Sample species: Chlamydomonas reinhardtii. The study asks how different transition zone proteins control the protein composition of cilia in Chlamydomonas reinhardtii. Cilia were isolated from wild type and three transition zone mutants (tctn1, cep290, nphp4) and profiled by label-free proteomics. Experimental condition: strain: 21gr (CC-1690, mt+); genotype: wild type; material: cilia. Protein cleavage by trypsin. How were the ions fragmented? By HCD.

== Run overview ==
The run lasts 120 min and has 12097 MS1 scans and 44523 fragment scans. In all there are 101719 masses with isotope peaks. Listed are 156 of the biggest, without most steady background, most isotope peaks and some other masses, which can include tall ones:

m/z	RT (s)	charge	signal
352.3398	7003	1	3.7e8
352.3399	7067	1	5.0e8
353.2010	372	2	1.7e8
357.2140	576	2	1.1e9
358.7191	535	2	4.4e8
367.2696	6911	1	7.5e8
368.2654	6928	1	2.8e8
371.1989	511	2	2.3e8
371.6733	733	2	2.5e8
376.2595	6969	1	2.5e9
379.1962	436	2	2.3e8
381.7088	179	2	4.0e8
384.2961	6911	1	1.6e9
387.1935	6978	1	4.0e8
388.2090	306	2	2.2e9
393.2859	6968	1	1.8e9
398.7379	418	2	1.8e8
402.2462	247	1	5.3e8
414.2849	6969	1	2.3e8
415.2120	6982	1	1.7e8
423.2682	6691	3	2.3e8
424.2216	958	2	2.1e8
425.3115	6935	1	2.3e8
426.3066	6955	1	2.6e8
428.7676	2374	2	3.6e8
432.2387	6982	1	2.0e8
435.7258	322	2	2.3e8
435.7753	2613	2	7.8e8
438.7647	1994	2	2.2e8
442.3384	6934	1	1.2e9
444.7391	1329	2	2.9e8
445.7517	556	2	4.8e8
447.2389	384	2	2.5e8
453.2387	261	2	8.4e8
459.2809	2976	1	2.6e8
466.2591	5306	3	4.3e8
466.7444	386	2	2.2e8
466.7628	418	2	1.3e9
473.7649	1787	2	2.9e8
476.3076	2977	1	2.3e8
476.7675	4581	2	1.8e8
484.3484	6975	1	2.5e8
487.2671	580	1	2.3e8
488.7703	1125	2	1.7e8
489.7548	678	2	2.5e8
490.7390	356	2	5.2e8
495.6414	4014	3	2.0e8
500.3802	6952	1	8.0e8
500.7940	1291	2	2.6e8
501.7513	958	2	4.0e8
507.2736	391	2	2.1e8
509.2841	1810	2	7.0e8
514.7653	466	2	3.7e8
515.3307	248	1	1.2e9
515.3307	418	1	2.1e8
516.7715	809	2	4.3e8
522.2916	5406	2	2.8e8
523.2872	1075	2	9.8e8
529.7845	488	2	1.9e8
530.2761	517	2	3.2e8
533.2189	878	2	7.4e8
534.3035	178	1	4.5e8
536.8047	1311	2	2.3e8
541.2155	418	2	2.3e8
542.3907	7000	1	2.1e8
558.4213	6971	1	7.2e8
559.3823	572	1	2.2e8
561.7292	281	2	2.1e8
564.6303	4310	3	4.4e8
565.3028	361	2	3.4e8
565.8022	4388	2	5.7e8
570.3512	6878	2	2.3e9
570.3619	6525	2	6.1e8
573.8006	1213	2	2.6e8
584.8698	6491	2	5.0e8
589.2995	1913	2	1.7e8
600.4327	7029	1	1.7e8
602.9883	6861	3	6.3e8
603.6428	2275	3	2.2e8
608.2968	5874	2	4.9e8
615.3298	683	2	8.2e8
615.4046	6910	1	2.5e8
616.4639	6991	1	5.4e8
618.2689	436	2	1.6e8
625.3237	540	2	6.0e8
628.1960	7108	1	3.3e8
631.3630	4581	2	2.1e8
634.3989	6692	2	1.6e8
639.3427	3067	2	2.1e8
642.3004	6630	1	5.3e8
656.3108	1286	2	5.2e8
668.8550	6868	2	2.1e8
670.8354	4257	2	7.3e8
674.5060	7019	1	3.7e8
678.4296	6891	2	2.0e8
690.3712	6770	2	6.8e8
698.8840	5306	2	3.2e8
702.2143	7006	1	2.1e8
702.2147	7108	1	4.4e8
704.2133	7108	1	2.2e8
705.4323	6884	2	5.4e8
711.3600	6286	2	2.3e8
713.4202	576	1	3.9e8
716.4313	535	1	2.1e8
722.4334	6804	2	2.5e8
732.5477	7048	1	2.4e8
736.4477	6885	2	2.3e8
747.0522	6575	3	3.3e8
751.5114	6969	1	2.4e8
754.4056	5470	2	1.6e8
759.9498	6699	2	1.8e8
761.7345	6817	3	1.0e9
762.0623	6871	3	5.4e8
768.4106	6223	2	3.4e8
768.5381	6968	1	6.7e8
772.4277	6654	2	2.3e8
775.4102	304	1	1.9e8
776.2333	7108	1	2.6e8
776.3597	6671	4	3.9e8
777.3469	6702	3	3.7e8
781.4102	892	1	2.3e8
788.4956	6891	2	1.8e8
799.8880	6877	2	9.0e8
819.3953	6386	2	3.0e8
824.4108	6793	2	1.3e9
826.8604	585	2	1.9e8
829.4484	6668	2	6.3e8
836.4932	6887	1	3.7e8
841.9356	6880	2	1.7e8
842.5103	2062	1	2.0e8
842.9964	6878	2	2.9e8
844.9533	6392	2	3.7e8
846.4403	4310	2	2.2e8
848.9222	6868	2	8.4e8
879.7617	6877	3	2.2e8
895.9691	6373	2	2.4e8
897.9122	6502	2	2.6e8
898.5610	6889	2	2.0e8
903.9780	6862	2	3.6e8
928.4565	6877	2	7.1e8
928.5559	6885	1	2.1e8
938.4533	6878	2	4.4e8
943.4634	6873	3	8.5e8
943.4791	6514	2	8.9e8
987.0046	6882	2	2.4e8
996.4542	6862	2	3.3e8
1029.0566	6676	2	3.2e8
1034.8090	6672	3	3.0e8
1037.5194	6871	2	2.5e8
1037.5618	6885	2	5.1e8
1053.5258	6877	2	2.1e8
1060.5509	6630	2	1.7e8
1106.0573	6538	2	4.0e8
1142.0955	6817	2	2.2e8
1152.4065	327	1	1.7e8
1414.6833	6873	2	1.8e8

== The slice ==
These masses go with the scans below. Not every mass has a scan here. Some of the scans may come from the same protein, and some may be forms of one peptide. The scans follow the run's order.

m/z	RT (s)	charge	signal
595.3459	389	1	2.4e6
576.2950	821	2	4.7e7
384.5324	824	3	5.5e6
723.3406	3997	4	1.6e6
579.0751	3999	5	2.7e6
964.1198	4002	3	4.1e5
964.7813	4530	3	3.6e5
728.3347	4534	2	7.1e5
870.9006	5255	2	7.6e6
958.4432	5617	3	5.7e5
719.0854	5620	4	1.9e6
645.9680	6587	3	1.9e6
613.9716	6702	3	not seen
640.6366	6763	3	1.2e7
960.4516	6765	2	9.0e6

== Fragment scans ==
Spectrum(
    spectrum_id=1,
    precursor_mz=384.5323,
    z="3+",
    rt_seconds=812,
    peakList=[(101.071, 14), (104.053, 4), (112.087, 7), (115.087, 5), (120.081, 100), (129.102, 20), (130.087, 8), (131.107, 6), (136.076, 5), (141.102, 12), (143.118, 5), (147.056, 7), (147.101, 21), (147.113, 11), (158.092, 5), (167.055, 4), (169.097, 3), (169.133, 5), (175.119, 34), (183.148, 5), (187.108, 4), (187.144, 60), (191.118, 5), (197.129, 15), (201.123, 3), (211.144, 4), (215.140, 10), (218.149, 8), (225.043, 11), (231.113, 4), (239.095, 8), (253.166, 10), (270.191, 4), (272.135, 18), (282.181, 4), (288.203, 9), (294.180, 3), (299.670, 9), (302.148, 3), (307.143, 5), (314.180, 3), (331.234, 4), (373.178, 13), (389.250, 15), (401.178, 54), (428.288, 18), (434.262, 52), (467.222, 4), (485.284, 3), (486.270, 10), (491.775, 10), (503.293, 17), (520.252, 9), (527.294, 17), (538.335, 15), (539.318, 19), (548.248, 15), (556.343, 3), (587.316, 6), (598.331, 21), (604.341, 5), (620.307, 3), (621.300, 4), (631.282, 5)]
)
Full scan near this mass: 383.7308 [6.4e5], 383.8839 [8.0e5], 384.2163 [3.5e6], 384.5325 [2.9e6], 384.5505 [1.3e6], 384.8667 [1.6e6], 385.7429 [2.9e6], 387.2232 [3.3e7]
Possible sequences: {"RDEFTNTIR": "99%"}
Labelled peaks: y1 = 175.12; y2 = 288.20; y3 = 389.25; y4 = 503.29; y5 = 604.34; b2 = 272.14; b3 = 401.18; b4 = 548.25; y1-NH3 = 158.09; y2-H2O = 270.19; y4-H2O = 485.28; y4-NH3 = 486.27; y5-NH3 = 587.32; b5-H2O = 631.28; a4 = 520.25; immonium R-NH3 = 112.09; immonium F = 120.08

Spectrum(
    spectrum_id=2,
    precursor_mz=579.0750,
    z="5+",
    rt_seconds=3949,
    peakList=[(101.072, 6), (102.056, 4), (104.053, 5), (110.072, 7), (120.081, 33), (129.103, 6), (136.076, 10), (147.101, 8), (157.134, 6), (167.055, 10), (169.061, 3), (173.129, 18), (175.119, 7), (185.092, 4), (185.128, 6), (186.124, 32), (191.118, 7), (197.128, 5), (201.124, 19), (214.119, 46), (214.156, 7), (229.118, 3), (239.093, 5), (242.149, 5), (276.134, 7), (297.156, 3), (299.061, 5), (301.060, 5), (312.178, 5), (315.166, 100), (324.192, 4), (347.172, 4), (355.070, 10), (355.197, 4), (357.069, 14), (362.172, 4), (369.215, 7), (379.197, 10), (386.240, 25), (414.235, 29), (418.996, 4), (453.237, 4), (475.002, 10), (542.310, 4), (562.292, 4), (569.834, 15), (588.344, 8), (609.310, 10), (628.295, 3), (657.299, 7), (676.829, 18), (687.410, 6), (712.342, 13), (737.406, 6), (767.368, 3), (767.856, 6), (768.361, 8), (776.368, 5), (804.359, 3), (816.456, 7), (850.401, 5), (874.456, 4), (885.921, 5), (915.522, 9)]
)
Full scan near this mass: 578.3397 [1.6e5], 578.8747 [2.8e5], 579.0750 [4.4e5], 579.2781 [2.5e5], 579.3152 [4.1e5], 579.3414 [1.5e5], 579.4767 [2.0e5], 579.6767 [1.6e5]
Possible sequences: {"ANGEMMTTTALAFQAPDEHHKPEHAR selected as M+1": "85%"}
Labelled peaks: y1 = 175.12; y5 = 609.31; y6 = 737.41; y7 = 874.46; y10^2 = 628.30; y11^2 = 676.83; y12^2 = 712.34; y13^2 = 776.37; y13-H2O^2 = 767.37; y13-NH3^2 = 767.86; b2-NH3 = 169.06; immonium Q = 101.07; immonium E = 102.06; immonium M = 104.05; immonium H = 110.07; immonium F = 120.08; y13-NH3^2 13C = 768.36

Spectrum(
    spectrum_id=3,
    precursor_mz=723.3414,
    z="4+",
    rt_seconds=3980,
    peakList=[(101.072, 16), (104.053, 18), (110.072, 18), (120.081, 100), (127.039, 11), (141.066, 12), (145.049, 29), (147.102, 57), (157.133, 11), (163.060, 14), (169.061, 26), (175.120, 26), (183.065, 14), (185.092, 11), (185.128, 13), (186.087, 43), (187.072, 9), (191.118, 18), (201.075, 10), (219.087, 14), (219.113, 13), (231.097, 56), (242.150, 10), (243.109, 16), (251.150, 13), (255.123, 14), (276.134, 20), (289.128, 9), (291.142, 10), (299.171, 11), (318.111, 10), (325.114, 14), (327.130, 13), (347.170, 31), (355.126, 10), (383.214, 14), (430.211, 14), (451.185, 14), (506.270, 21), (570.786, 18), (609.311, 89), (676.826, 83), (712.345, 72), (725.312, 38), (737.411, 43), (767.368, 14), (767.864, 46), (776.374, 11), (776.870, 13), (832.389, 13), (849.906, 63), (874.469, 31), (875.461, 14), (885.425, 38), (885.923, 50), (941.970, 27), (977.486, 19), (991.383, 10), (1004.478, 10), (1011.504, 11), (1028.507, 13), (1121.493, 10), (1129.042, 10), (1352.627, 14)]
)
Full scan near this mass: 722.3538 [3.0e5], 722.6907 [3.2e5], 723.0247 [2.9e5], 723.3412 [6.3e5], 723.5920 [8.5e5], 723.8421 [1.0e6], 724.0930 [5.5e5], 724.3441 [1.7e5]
Possible sequences: {"ANGEMMTTTALAFQAPDEHHKPEHAR": "99%"}
Labelled peaks: y1 = 175.12; y3 = 383.21; y5 = 609.31; y6 = 737.41; y7 = 874.47; y8^2 = 506.27; y9^2 = 570.79; y11 = 1352.63; y11^2 = 676.83; y12^2 = 712.35; y13^2 = 776.37; y14^2 = 849.91; y15^2 = 885.43; y16^2 = 941.97; y17^2 = 977.49; b2 = 186.09; b3 = 243.11; b11 = 1121.49; y13-H2O^2 = 767.37; y13-NH3^2 = 767.86; b2-NH3 = 169.06; b4-NH3 = 355.13; b10-NH3 = 991.38; internal-AL-CO = 157.13; internal-AL = 185.13; internal-GE = 187.07; internal-AF-CO = 191.12; internal-AF = 219.11; internal-FQ = 276.13; internal-GEM = 318.11; internal-AFQ = 347.17; immonium Q = 101.07; immonium M = 104.05; immonium H = 110.07; immonium F = 120.08; y13^2 13C = 776.87; y15^2 13C = 885.92

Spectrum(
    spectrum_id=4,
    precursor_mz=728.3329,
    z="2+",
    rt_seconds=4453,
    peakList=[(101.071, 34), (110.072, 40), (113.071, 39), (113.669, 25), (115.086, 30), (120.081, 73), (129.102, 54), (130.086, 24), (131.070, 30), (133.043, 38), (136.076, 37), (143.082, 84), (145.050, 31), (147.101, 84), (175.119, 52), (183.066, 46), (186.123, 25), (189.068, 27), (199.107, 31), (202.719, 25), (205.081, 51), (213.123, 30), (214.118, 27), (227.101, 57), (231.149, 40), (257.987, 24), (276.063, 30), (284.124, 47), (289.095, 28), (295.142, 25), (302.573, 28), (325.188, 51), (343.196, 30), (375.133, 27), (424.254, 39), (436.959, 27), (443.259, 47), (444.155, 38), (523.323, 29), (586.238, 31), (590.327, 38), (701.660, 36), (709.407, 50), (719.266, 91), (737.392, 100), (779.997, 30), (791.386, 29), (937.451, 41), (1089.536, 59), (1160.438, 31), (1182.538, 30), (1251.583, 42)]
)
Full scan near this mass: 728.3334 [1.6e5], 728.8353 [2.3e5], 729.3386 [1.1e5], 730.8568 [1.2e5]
Possible sequences: {"KTNVFFPEGC[+57.0215]AAD": "75%"}
Labelled peaks: y2 = 205.08; y7 = 719.27; b4 = 443.26; b5 = 590.33; b6 = 737.39; b11 = 1251.58; b2-NH3 = 213.12; internal-PEG = 284.12; internal-GC[+57.0215]A = 289.10; internal-PEGC[+57.0215] = 444.16; immonium F = 120.08; immonium C(cam) = 133.04

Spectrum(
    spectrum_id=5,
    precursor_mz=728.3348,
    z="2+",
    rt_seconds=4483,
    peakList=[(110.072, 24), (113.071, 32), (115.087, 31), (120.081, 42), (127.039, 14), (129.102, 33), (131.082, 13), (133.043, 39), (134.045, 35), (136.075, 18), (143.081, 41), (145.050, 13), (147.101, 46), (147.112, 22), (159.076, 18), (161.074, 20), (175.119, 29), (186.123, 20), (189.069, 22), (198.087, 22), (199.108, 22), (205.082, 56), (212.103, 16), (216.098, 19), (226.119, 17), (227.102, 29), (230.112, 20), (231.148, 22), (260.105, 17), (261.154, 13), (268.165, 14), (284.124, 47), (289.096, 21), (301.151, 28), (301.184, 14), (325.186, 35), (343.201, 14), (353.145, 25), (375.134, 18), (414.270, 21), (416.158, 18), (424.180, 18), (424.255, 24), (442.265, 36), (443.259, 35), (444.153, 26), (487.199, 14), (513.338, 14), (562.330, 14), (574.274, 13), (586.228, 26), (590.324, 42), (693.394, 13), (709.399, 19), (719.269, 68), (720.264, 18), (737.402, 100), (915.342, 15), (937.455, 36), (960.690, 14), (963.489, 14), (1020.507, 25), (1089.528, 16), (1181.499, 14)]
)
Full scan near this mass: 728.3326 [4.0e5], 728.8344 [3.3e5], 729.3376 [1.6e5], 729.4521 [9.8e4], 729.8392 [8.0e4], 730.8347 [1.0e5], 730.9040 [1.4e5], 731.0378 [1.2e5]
Possible sequences: {"KTNVFFPEGC[+57.0215]AAD": "99%"}
Labelled peaks: y1 = 134.05; y2 = 205.08; y7 = 719.27; b4 = 443.26; b5 = 590.32; b6 = 737.40; b8 = 963.49; b9 = 1020.51; a5 = 562.33; a6 = 709.40; internal-PEG = 284.12; internal-GC[+57.0215]A = 289.10; internal-PEGC[+57.0215] = 444.15; internal-PEGC[+57.0215]AA = 586.23; immonium F = 120.08; immonium C(cam) = 133.04

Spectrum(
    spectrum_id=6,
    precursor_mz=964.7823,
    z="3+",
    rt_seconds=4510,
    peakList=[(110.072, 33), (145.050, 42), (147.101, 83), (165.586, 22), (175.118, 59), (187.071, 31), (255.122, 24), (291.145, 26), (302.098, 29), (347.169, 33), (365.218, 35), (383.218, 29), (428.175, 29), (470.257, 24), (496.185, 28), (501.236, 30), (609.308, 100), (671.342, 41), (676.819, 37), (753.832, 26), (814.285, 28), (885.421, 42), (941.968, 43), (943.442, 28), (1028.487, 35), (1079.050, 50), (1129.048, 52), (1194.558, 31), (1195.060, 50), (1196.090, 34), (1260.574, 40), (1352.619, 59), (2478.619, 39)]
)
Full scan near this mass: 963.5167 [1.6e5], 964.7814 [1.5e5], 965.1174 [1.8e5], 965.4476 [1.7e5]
Possible sequences: {"AN[+0.9840]GEMMTTTALAFQAPDEHHKPEHAR selected as M+1": "90%"}
Labelled peaks: y1 = 175.12; y3 = 383.22; y5 = 609.31; y11 = 1352.62; y11^2 = 676.82; y15^2 = 885.42; y16^2 = 941.97; y20^2 = 1129.05; y21^2 = 1194.56; b2 = 187.07; internal-N[+0.9840]GE = 302.10; internal-AFQ = 347.17; immonium H = 110.07; y21^2 13C = 1195.06

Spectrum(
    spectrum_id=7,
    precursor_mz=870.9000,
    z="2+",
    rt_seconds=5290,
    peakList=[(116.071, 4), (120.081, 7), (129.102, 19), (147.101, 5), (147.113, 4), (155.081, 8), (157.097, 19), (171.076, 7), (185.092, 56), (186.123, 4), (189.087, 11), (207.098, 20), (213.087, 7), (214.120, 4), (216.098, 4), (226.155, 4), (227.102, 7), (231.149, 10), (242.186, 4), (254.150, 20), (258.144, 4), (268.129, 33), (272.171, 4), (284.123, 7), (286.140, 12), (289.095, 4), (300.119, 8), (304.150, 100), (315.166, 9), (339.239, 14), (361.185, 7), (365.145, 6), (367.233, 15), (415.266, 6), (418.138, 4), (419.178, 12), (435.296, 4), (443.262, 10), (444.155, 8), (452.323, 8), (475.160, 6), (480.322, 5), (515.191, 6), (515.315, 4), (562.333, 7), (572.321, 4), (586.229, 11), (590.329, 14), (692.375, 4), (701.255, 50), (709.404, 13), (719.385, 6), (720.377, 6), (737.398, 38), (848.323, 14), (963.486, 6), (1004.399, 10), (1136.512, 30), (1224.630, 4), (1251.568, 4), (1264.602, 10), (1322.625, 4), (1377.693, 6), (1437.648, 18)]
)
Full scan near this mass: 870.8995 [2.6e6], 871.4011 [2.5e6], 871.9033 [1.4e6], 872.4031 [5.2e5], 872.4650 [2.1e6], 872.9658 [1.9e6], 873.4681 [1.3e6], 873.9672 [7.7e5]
Against scan 5, the neutral mass is about 285.13 Da heavier. Recurring here: that scan's b4, b5, b6 and b8. Moved by the same mass: scan 5's y1 to 419.18 (y4 here), y7 to 1004.40 (y10 here).
Possible sequences: {"KTNVFFPEGC[+57.0215]AADPST": "99%"}
Labelled peaks: y2 = 207.10; y3 = 304.15; y4 = 419.18; y10 = 1004.40; b4 = 443.26; b5 = 590.33; b6 = 737.40; b8 = 963.49; b12 = 1322.63; b13 = 1437.65; y2-H2O = 189.09; y3-H2O = 286.14; b5-H2O = 572.32; b6-H2O = 719.39; b6-NH3 = 720.38; a4 = 415.27; a5 = 562.33; a6 = 709.40; internal-PEG = 284.12; internal-GC[+57.0215]A = 289.10; internal-DPS = 300.12; internal-TNV = 315.17; internal-NVF = 361.19; internal-EGC[+57.0215]A = 418.14; internal-PEGC[+57.0215] = 444.16; internal-PEGC[+57.0215]A = 515.19; internal-PEGC[+57.0215]AA = 586.23; immonium F = 120.08

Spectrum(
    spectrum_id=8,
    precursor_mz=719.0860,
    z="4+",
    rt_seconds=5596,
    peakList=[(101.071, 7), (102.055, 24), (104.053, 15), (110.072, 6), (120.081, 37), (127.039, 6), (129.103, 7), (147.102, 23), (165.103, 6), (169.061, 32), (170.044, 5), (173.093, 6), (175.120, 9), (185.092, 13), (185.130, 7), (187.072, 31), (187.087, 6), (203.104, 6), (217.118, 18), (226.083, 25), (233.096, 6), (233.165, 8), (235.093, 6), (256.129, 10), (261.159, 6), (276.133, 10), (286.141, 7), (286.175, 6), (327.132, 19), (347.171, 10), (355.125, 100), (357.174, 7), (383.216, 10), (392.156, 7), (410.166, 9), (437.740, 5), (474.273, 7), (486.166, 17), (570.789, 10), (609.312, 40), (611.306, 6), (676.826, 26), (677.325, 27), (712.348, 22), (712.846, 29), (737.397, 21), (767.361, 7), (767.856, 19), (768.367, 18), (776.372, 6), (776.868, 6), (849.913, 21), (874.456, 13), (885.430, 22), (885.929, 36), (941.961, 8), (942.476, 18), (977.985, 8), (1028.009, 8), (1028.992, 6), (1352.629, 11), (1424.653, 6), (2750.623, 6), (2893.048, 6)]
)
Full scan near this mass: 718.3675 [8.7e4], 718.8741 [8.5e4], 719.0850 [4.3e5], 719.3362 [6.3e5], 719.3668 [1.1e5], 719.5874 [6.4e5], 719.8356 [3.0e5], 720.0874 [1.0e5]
Relative to scan 3, this peptide measures about 17.02 Da lighter. Recurring here: scan 3's y9^2, y11, y11^2, y12^2, y13^2, y14^2, y15^2 and y16^2. Moved by the same mass: that scan's b2 to 169.06, b3 to 226.08.
Possible sequences: {"AN[-17.0265]GEMMTTTALAFQAPDEHHKPEHAR": "70%"}
Labelled peaks: y1 = 175.12; y3 = 383.22; y5 = 609.31; y6 = 737.40; y7 = 874.46; y7^2 = 437.74; y9^2 = 570.79; y11 = 1352.63; y11^2 = 676.83; y12^2 = 712.35; y13^2 = 776.37; y14^2 = 849.91; y15^2 = 885.43; y16^2 = 941.96; y18^2 = 1028.01; b2 = 169.06; b3 = 226.08; b4 = 355.13; b5 = 486.17; y13-H2O^2 = 767.36; y13-NH3^2 = 767.86; a4 = 327.13; internal-TA = 173.09; internal-TT-H2O = 185.09; internal-AL = 185.13; internal-GE = 187.07; internal-TT = 203.10; internal-MT = 233.10; internal-FQ = 276.13; internal-TAL = 286.18; internal-AFQ = 347.17; immonium Q = 101.07; immonium E = 102.06; immonium M = 104.05; immonium H = 110.07; immonium F = 120.08; y11^2 13C = 677.33; y12^2 13C = 712.85; y13^2 13C = 776.87; y15^2 13C = 885.93

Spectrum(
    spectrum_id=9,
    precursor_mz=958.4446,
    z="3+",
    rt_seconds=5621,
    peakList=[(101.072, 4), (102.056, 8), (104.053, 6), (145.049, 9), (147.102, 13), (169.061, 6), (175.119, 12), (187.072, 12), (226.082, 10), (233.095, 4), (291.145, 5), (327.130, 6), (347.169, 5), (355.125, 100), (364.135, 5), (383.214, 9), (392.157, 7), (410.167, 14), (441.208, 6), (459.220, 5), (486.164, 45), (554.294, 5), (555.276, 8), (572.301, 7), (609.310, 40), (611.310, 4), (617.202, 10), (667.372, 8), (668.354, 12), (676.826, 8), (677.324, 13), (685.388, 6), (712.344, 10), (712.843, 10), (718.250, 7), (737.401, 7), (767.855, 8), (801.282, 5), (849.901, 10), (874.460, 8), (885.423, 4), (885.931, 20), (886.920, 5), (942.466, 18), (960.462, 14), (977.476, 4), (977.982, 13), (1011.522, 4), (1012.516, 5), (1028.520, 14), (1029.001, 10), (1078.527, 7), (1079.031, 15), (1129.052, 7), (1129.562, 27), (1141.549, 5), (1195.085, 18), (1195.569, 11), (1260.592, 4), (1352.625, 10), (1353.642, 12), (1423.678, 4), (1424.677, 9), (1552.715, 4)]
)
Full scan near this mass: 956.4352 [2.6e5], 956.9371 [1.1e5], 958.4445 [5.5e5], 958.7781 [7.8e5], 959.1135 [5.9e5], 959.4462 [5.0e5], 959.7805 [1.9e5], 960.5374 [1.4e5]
Compared with scan 3, this peptide measures about 17.02 Da lighter. Recurring here: that scan's y6, y7, y11, y11^2, y12^2, y14^2, y15^2 and y17^2. Shifted by that mass: that scan's b2 to 169.06, b3 to 226.08.
Possible sequences: {"AN[-17.0265]GEMMTTTALAFQAPDEHHKPEHAR": "70%"}
Labelled peaks: y1 = 175.12; y3 = 383.21; y5 = 609.31; y6 = 737.40; y7 = 874.46; y8 = 1011.52; y11 = 1352.63; y11^2 = 676.83; y12 = 1423.68; y12^2 = 712.34; y14^2 = 849.90; y15^2 = 885.42; y17^2 = 977.48; y19^2 = 1078.53; y20^2 = 1129.05; b2 = 169.06; b3 = 226.08; b4 = 355.13; b5 = 486.16; b6 = 617.20; b7 = 718.25; y13-NH3^2 = 767.86; b8-H2O = 801.28; a4 = 327.13; internal-GE = 187.07; internal-MT = 233.10; internal-AFQ = 347.17; internal-MMT = 364.14; immonium Q = 101.07; immonium E = 102.06; immonium M = 104.05; y12^2 13C = 712.84; y19^2 13C = 1079.03

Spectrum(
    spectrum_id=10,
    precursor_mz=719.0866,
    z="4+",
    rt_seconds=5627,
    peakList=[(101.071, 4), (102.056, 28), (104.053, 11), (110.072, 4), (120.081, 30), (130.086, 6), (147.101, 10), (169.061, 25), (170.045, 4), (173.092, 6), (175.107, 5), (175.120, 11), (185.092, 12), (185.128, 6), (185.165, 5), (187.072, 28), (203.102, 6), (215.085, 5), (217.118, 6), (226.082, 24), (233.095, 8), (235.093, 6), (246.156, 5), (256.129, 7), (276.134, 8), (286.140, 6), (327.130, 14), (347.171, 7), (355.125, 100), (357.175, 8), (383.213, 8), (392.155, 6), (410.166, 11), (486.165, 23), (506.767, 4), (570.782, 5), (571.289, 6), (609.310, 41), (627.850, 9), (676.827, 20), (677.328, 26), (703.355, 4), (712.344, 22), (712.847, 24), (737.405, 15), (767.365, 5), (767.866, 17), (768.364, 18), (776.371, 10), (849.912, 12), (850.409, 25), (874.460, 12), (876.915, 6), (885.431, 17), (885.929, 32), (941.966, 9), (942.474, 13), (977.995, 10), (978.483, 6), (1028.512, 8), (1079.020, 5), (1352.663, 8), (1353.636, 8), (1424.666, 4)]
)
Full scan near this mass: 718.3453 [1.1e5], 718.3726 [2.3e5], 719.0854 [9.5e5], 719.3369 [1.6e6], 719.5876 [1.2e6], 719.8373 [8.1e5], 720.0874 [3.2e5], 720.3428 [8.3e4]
Compared with scan 3, this peptide measures about 17.02 Da lighter. The peaks in common include scan 3's y7, y9^2, y11^2, y12^2, y13^2, y14^2, y15^2 and y16^2.
Possible sequences: {"AN[-17.0265]GEMMTTTALAFQAPDEHHKPEHAR": "70%"}
Labelled peaks: y1 = 175.12; y2 = 246.16; y3 = 383.21; y5 = 609.31; y6 = 737.41; y7 = 874.46; y9^2 = 570.78; y11 = 1352.66; y11^2 = 676.83; y12^2 = 712.34; y13^2 = 776.37; y14^2 = 849.91; y15^2 = 885.43; y16^2 = 941.97; b2 = 169.06; b3 = 226.08; b4 = 355.13; b5 = 486.17; y13-H2O^2 = 767.37; y13-NH3^2 = 767.87; y15-NH3^2 = 876.92; a4 = 327.13; internal-TA = 173.09; internal-TT-CO = 175.11; internal-TT-H2O = 185.09; internal-AL = 185.13; internal-GE = 187.07; internal-TT = 203.10; internal-MT-H2O = 215.09; internal-MT = 233.10; internal-FQ = 276.13; internal-AFQ = 347.17; immonium Q = 101.07; immonium E = 102.06; immonium M = 104.05; immonium H = 110.07; immonium F = 120.08; y9^2 13C = 571.29; y11^2 13C = 677.33; y12^2 13C = 712.85; y13-NH3^2 13C = 768.36; y15^2 13C = 885.93; y16^2 13C = 942.47

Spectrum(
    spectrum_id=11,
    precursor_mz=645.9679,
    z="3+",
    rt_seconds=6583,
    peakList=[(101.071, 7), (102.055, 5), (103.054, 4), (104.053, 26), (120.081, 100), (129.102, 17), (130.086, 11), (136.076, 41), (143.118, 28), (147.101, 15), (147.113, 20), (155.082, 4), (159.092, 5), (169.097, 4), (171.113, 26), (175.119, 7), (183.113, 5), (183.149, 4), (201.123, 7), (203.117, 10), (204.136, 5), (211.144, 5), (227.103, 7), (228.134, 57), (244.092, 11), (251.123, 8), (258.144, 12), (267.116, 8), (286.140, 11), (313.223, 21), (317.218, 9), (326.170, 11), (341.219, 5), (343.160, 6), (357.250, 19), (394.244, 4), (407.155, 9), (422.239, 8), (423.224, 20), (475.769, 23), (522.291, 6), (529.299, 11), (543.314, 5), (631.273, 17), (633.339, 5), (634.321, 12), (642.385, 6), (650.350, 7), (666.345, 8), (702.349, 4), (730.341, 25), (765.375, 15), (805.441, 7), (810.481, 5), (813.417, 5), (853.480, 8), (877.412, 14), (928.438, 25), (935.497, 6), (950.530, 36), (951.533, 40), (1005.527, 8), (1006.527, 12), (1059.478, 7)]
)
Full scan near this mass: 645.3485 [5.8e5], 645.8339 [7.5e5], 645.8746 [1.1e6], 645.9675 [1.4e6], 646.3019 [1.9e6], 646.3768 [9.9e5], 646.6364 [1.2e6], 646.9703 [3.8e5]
Possible sequences: {"KM[+15.9949]EPEVFMYDQVFEK": "99%"}
Labelled peaks: y1 = 147.11; y3 = 423.22; y4 = 522.29; y5 = 650.35; y6 = 765.38; y7 = 928.44; y8 = 1059.48; b5 = 631.27; b6 = 730.34; b7 = 877.41; y1-H2O = 129.10; y1-NH3 = 130.09; y2-H2O = 258.14; b6-CH4SO = 666.35; b7-CH4SO = 813.42; a6 = 702.35; internal-PEV = 326.17; internal-DQV = 343.16; internal-YDQ = 407.16; immonium Q = 101.07; immonium E = 102.06; immonium M = 104.05; immonium F = 120.08; immonium Y = 136.08

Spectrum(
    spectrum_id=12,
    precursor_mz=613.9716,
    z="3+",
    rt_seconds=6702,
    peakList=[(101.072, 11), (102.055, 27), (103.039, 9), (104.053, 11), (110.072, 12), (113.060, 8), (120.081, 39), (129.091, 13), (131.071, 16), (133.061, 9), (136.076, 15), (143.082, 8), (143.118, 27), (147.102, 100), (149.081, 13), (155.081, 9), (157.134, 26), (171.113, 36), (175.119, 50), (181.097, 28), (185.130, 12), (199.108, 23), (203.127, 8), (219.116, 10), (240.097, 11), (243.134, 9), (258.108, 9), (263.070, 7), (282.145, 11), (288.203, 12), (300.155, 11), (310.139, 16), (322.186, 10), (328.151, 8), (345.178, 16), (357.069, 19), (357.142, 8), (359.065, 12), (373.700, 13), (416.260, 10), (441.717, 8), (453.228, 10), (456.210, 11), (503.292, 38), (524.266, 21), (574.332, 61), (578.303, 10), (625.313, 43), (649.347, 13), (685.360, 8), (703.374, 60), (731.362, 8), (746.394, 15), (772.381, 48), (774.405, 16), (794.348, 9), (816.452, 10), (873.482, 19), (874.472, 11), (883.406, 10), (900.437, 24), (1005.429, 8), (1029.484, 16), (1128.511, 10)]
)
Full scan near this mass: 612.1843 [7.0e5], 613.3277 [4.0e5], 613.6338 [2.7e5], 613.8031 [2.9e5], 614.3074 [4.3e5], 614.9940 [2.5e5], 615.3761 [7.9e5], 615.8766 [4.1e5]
Possible sequences: {"ALDM[+15.9949]FAEATGLEASQLR selected as M+1": "99%"}
Labelled peaks: y1 = 175.12; y2 = 288.20; y3 = 416.26; y4 = 503.29; y5 = 574.33; y6 = 703.37; y7 = 816.45; y8 = 873.48; b2 = 185.13; b3 = 300.16; b7 = 794.35; y6-H2O = 685.36; b3-H2O = 282.15; b10-H2O = 1005.43; a2 = 157.13; immonium Q = 101.07; immonium E = 102.06; immonium M = 104.05; immonium F = 120.08

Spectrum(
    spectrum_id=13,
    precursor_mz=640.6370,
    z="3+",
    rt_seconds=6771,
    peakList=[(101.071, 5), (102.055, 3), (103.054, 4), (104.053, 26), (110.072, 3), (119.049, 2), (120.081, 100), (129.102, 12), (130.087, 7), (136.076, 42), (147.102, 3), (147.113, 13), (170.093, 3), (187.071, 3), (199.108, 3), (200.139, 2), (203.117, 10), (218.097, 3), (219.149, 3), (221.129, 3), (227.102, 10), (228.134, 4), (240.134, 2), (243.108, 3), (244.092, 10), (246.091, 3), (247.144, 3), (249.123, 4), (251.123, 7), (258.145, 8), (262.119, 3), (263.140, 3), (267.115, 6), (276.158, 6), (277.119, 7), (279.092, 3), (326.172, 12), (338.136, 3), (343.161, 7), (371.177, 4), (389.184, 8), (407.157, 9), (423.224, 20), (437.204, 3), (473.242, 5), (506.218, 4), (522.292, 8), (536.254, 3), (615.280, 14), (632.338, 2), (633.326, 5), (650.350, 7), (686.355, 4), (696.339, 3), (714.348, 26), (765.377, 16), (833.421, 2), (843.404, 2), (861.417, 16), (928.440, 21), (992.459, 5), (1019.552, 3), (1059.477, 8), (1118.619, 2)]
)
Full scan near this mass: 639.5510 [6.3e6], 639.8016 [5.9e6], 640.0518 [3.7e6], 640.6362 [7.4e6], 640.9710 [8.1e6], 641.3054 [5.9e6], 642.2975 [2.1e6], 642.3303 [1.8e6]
Compared with scan 11, this peptide measures about 15.99 Da lighter. Recurring here: that scan's y1, y3, y4, y5, y6, y7 and y8. Shifted by that mass: that scan's b5 to 615.28, b6 to 714.35, b7 to 861.42.
Possible sequences: {"KMEPEVFMYDQVFEK": "99%"}
Labelled peaks: y1 = 147.11; y2 = 276.16; y3 = 423.22; y4 = 522.29; y5 = 650.35; y6 = 765.38; y7 = 928.44; y8 = 1059.48; b3 = 389.18; b5 = 615.28; b6 = 714.35; b7 = 861.42; b8 = 992.46; y1-H2O = 129.10; y1-NH3 = 130.09; y2-H2O = 258.15; y5-H2O = 632.34; y5-NH3 = 633.33; b3-H2O = 371.18; b6-H2O = 696.34; b7-H2O = 843.40; a6 = 686.36; a7 = 833.42; internal-EP-CO = 199.11; internal-QV-CO = 200.14; internal-VF-CO = 219.15; internal-EP = 227.10; internal-QV = 228.13; internal-DQ = 244.09; internal-VF = 247.14; internal-FE-CO = 249.12; internal-FE = 277.12; internal-PEV = 326.17; internal-DQV = 343.16; internal-YDQ = 407.16; internal-PEVF = 473.24; immonium Q = 101.07; immonium E = 102.06; immonium M = 104.05; immonium F = 120.08; immonium Y = 136.08

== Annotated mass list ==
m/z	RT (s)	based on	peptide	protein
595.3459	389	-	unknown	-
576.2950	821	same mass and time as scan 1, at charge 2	RDEFTNTIR	Uncharacterized protein (A8ICC1)
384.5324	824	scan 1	RDEFTNTIR	Uncharacterized protein (A8ICC1)
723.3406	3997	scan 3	ANGEMMTTTALAFQAPDEHHKPEHAR	Uncharacterized protein (A8ICC1)
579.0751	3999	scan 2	ANGEMMTTTALAFQAPDEHHKPEHAR selected as M+1	Uncharacterized protein (A8ICC1)
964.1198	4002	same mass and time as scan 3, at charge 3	ANGEMMTTTALAFQAPDEHHKPEHAR	Uncharacterized protein (A8ICC1)
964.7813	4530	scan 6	AN[+0.9840]GEMMTTTALAFQAPDEHHKPEHAR selected as M+1	Uncharacterized protein (A8ICC1)
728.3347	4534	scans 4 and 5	KTNVFFPEGC[+57.0215]AAD	Uncharacterized protein (A8ICC1)
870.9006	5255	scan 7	KTNVFFPEGC[+57.0215]AADPST	Uncharacterized protein (A8ICC1)
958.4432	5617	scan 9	AN[-17.0265]GEMMTTTALAFQAPDEHHKPEHAR (uncertain)	Uncharacterized protein (A8ICC1), if the peptide is right
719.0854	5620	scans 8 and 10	AN[-17.0265]GEMMTTTALAFQAPDEHHKPEHAR (uncertain)	Uncharacterized protein (A8ICC1), if the peptide is right
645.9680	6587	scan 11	KM[+15.9949]EPEVFMYDQVFEK	Uncharacterized protein (A8ICC1)
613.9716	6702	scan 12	ALDM[+15.9949]FAEATGLEASQLR selected as M+1	Uncharacterized protein (A8ICC1)
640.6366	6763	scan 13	KMEPEVFMYDQVFEK	Uncharacterized protein (A8ICC1)
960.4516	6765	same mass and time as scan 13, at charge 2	KMEPEVFMYDQVFEK	Uncharacterized protein (A8ICC1)

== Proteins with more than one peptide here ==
- Scans 1, 2, 3, 5, 6, 7, 11, 12 and 13: 6 peptides of Uncharacterized protein (CHLRE_10g424250v5, A8ICC1). These scans cover residues 105-113, 131-147, 151-165, 191-216 and 227-242 of its 242 residues. Scans 4, 8, 9 and 10 may belong here too.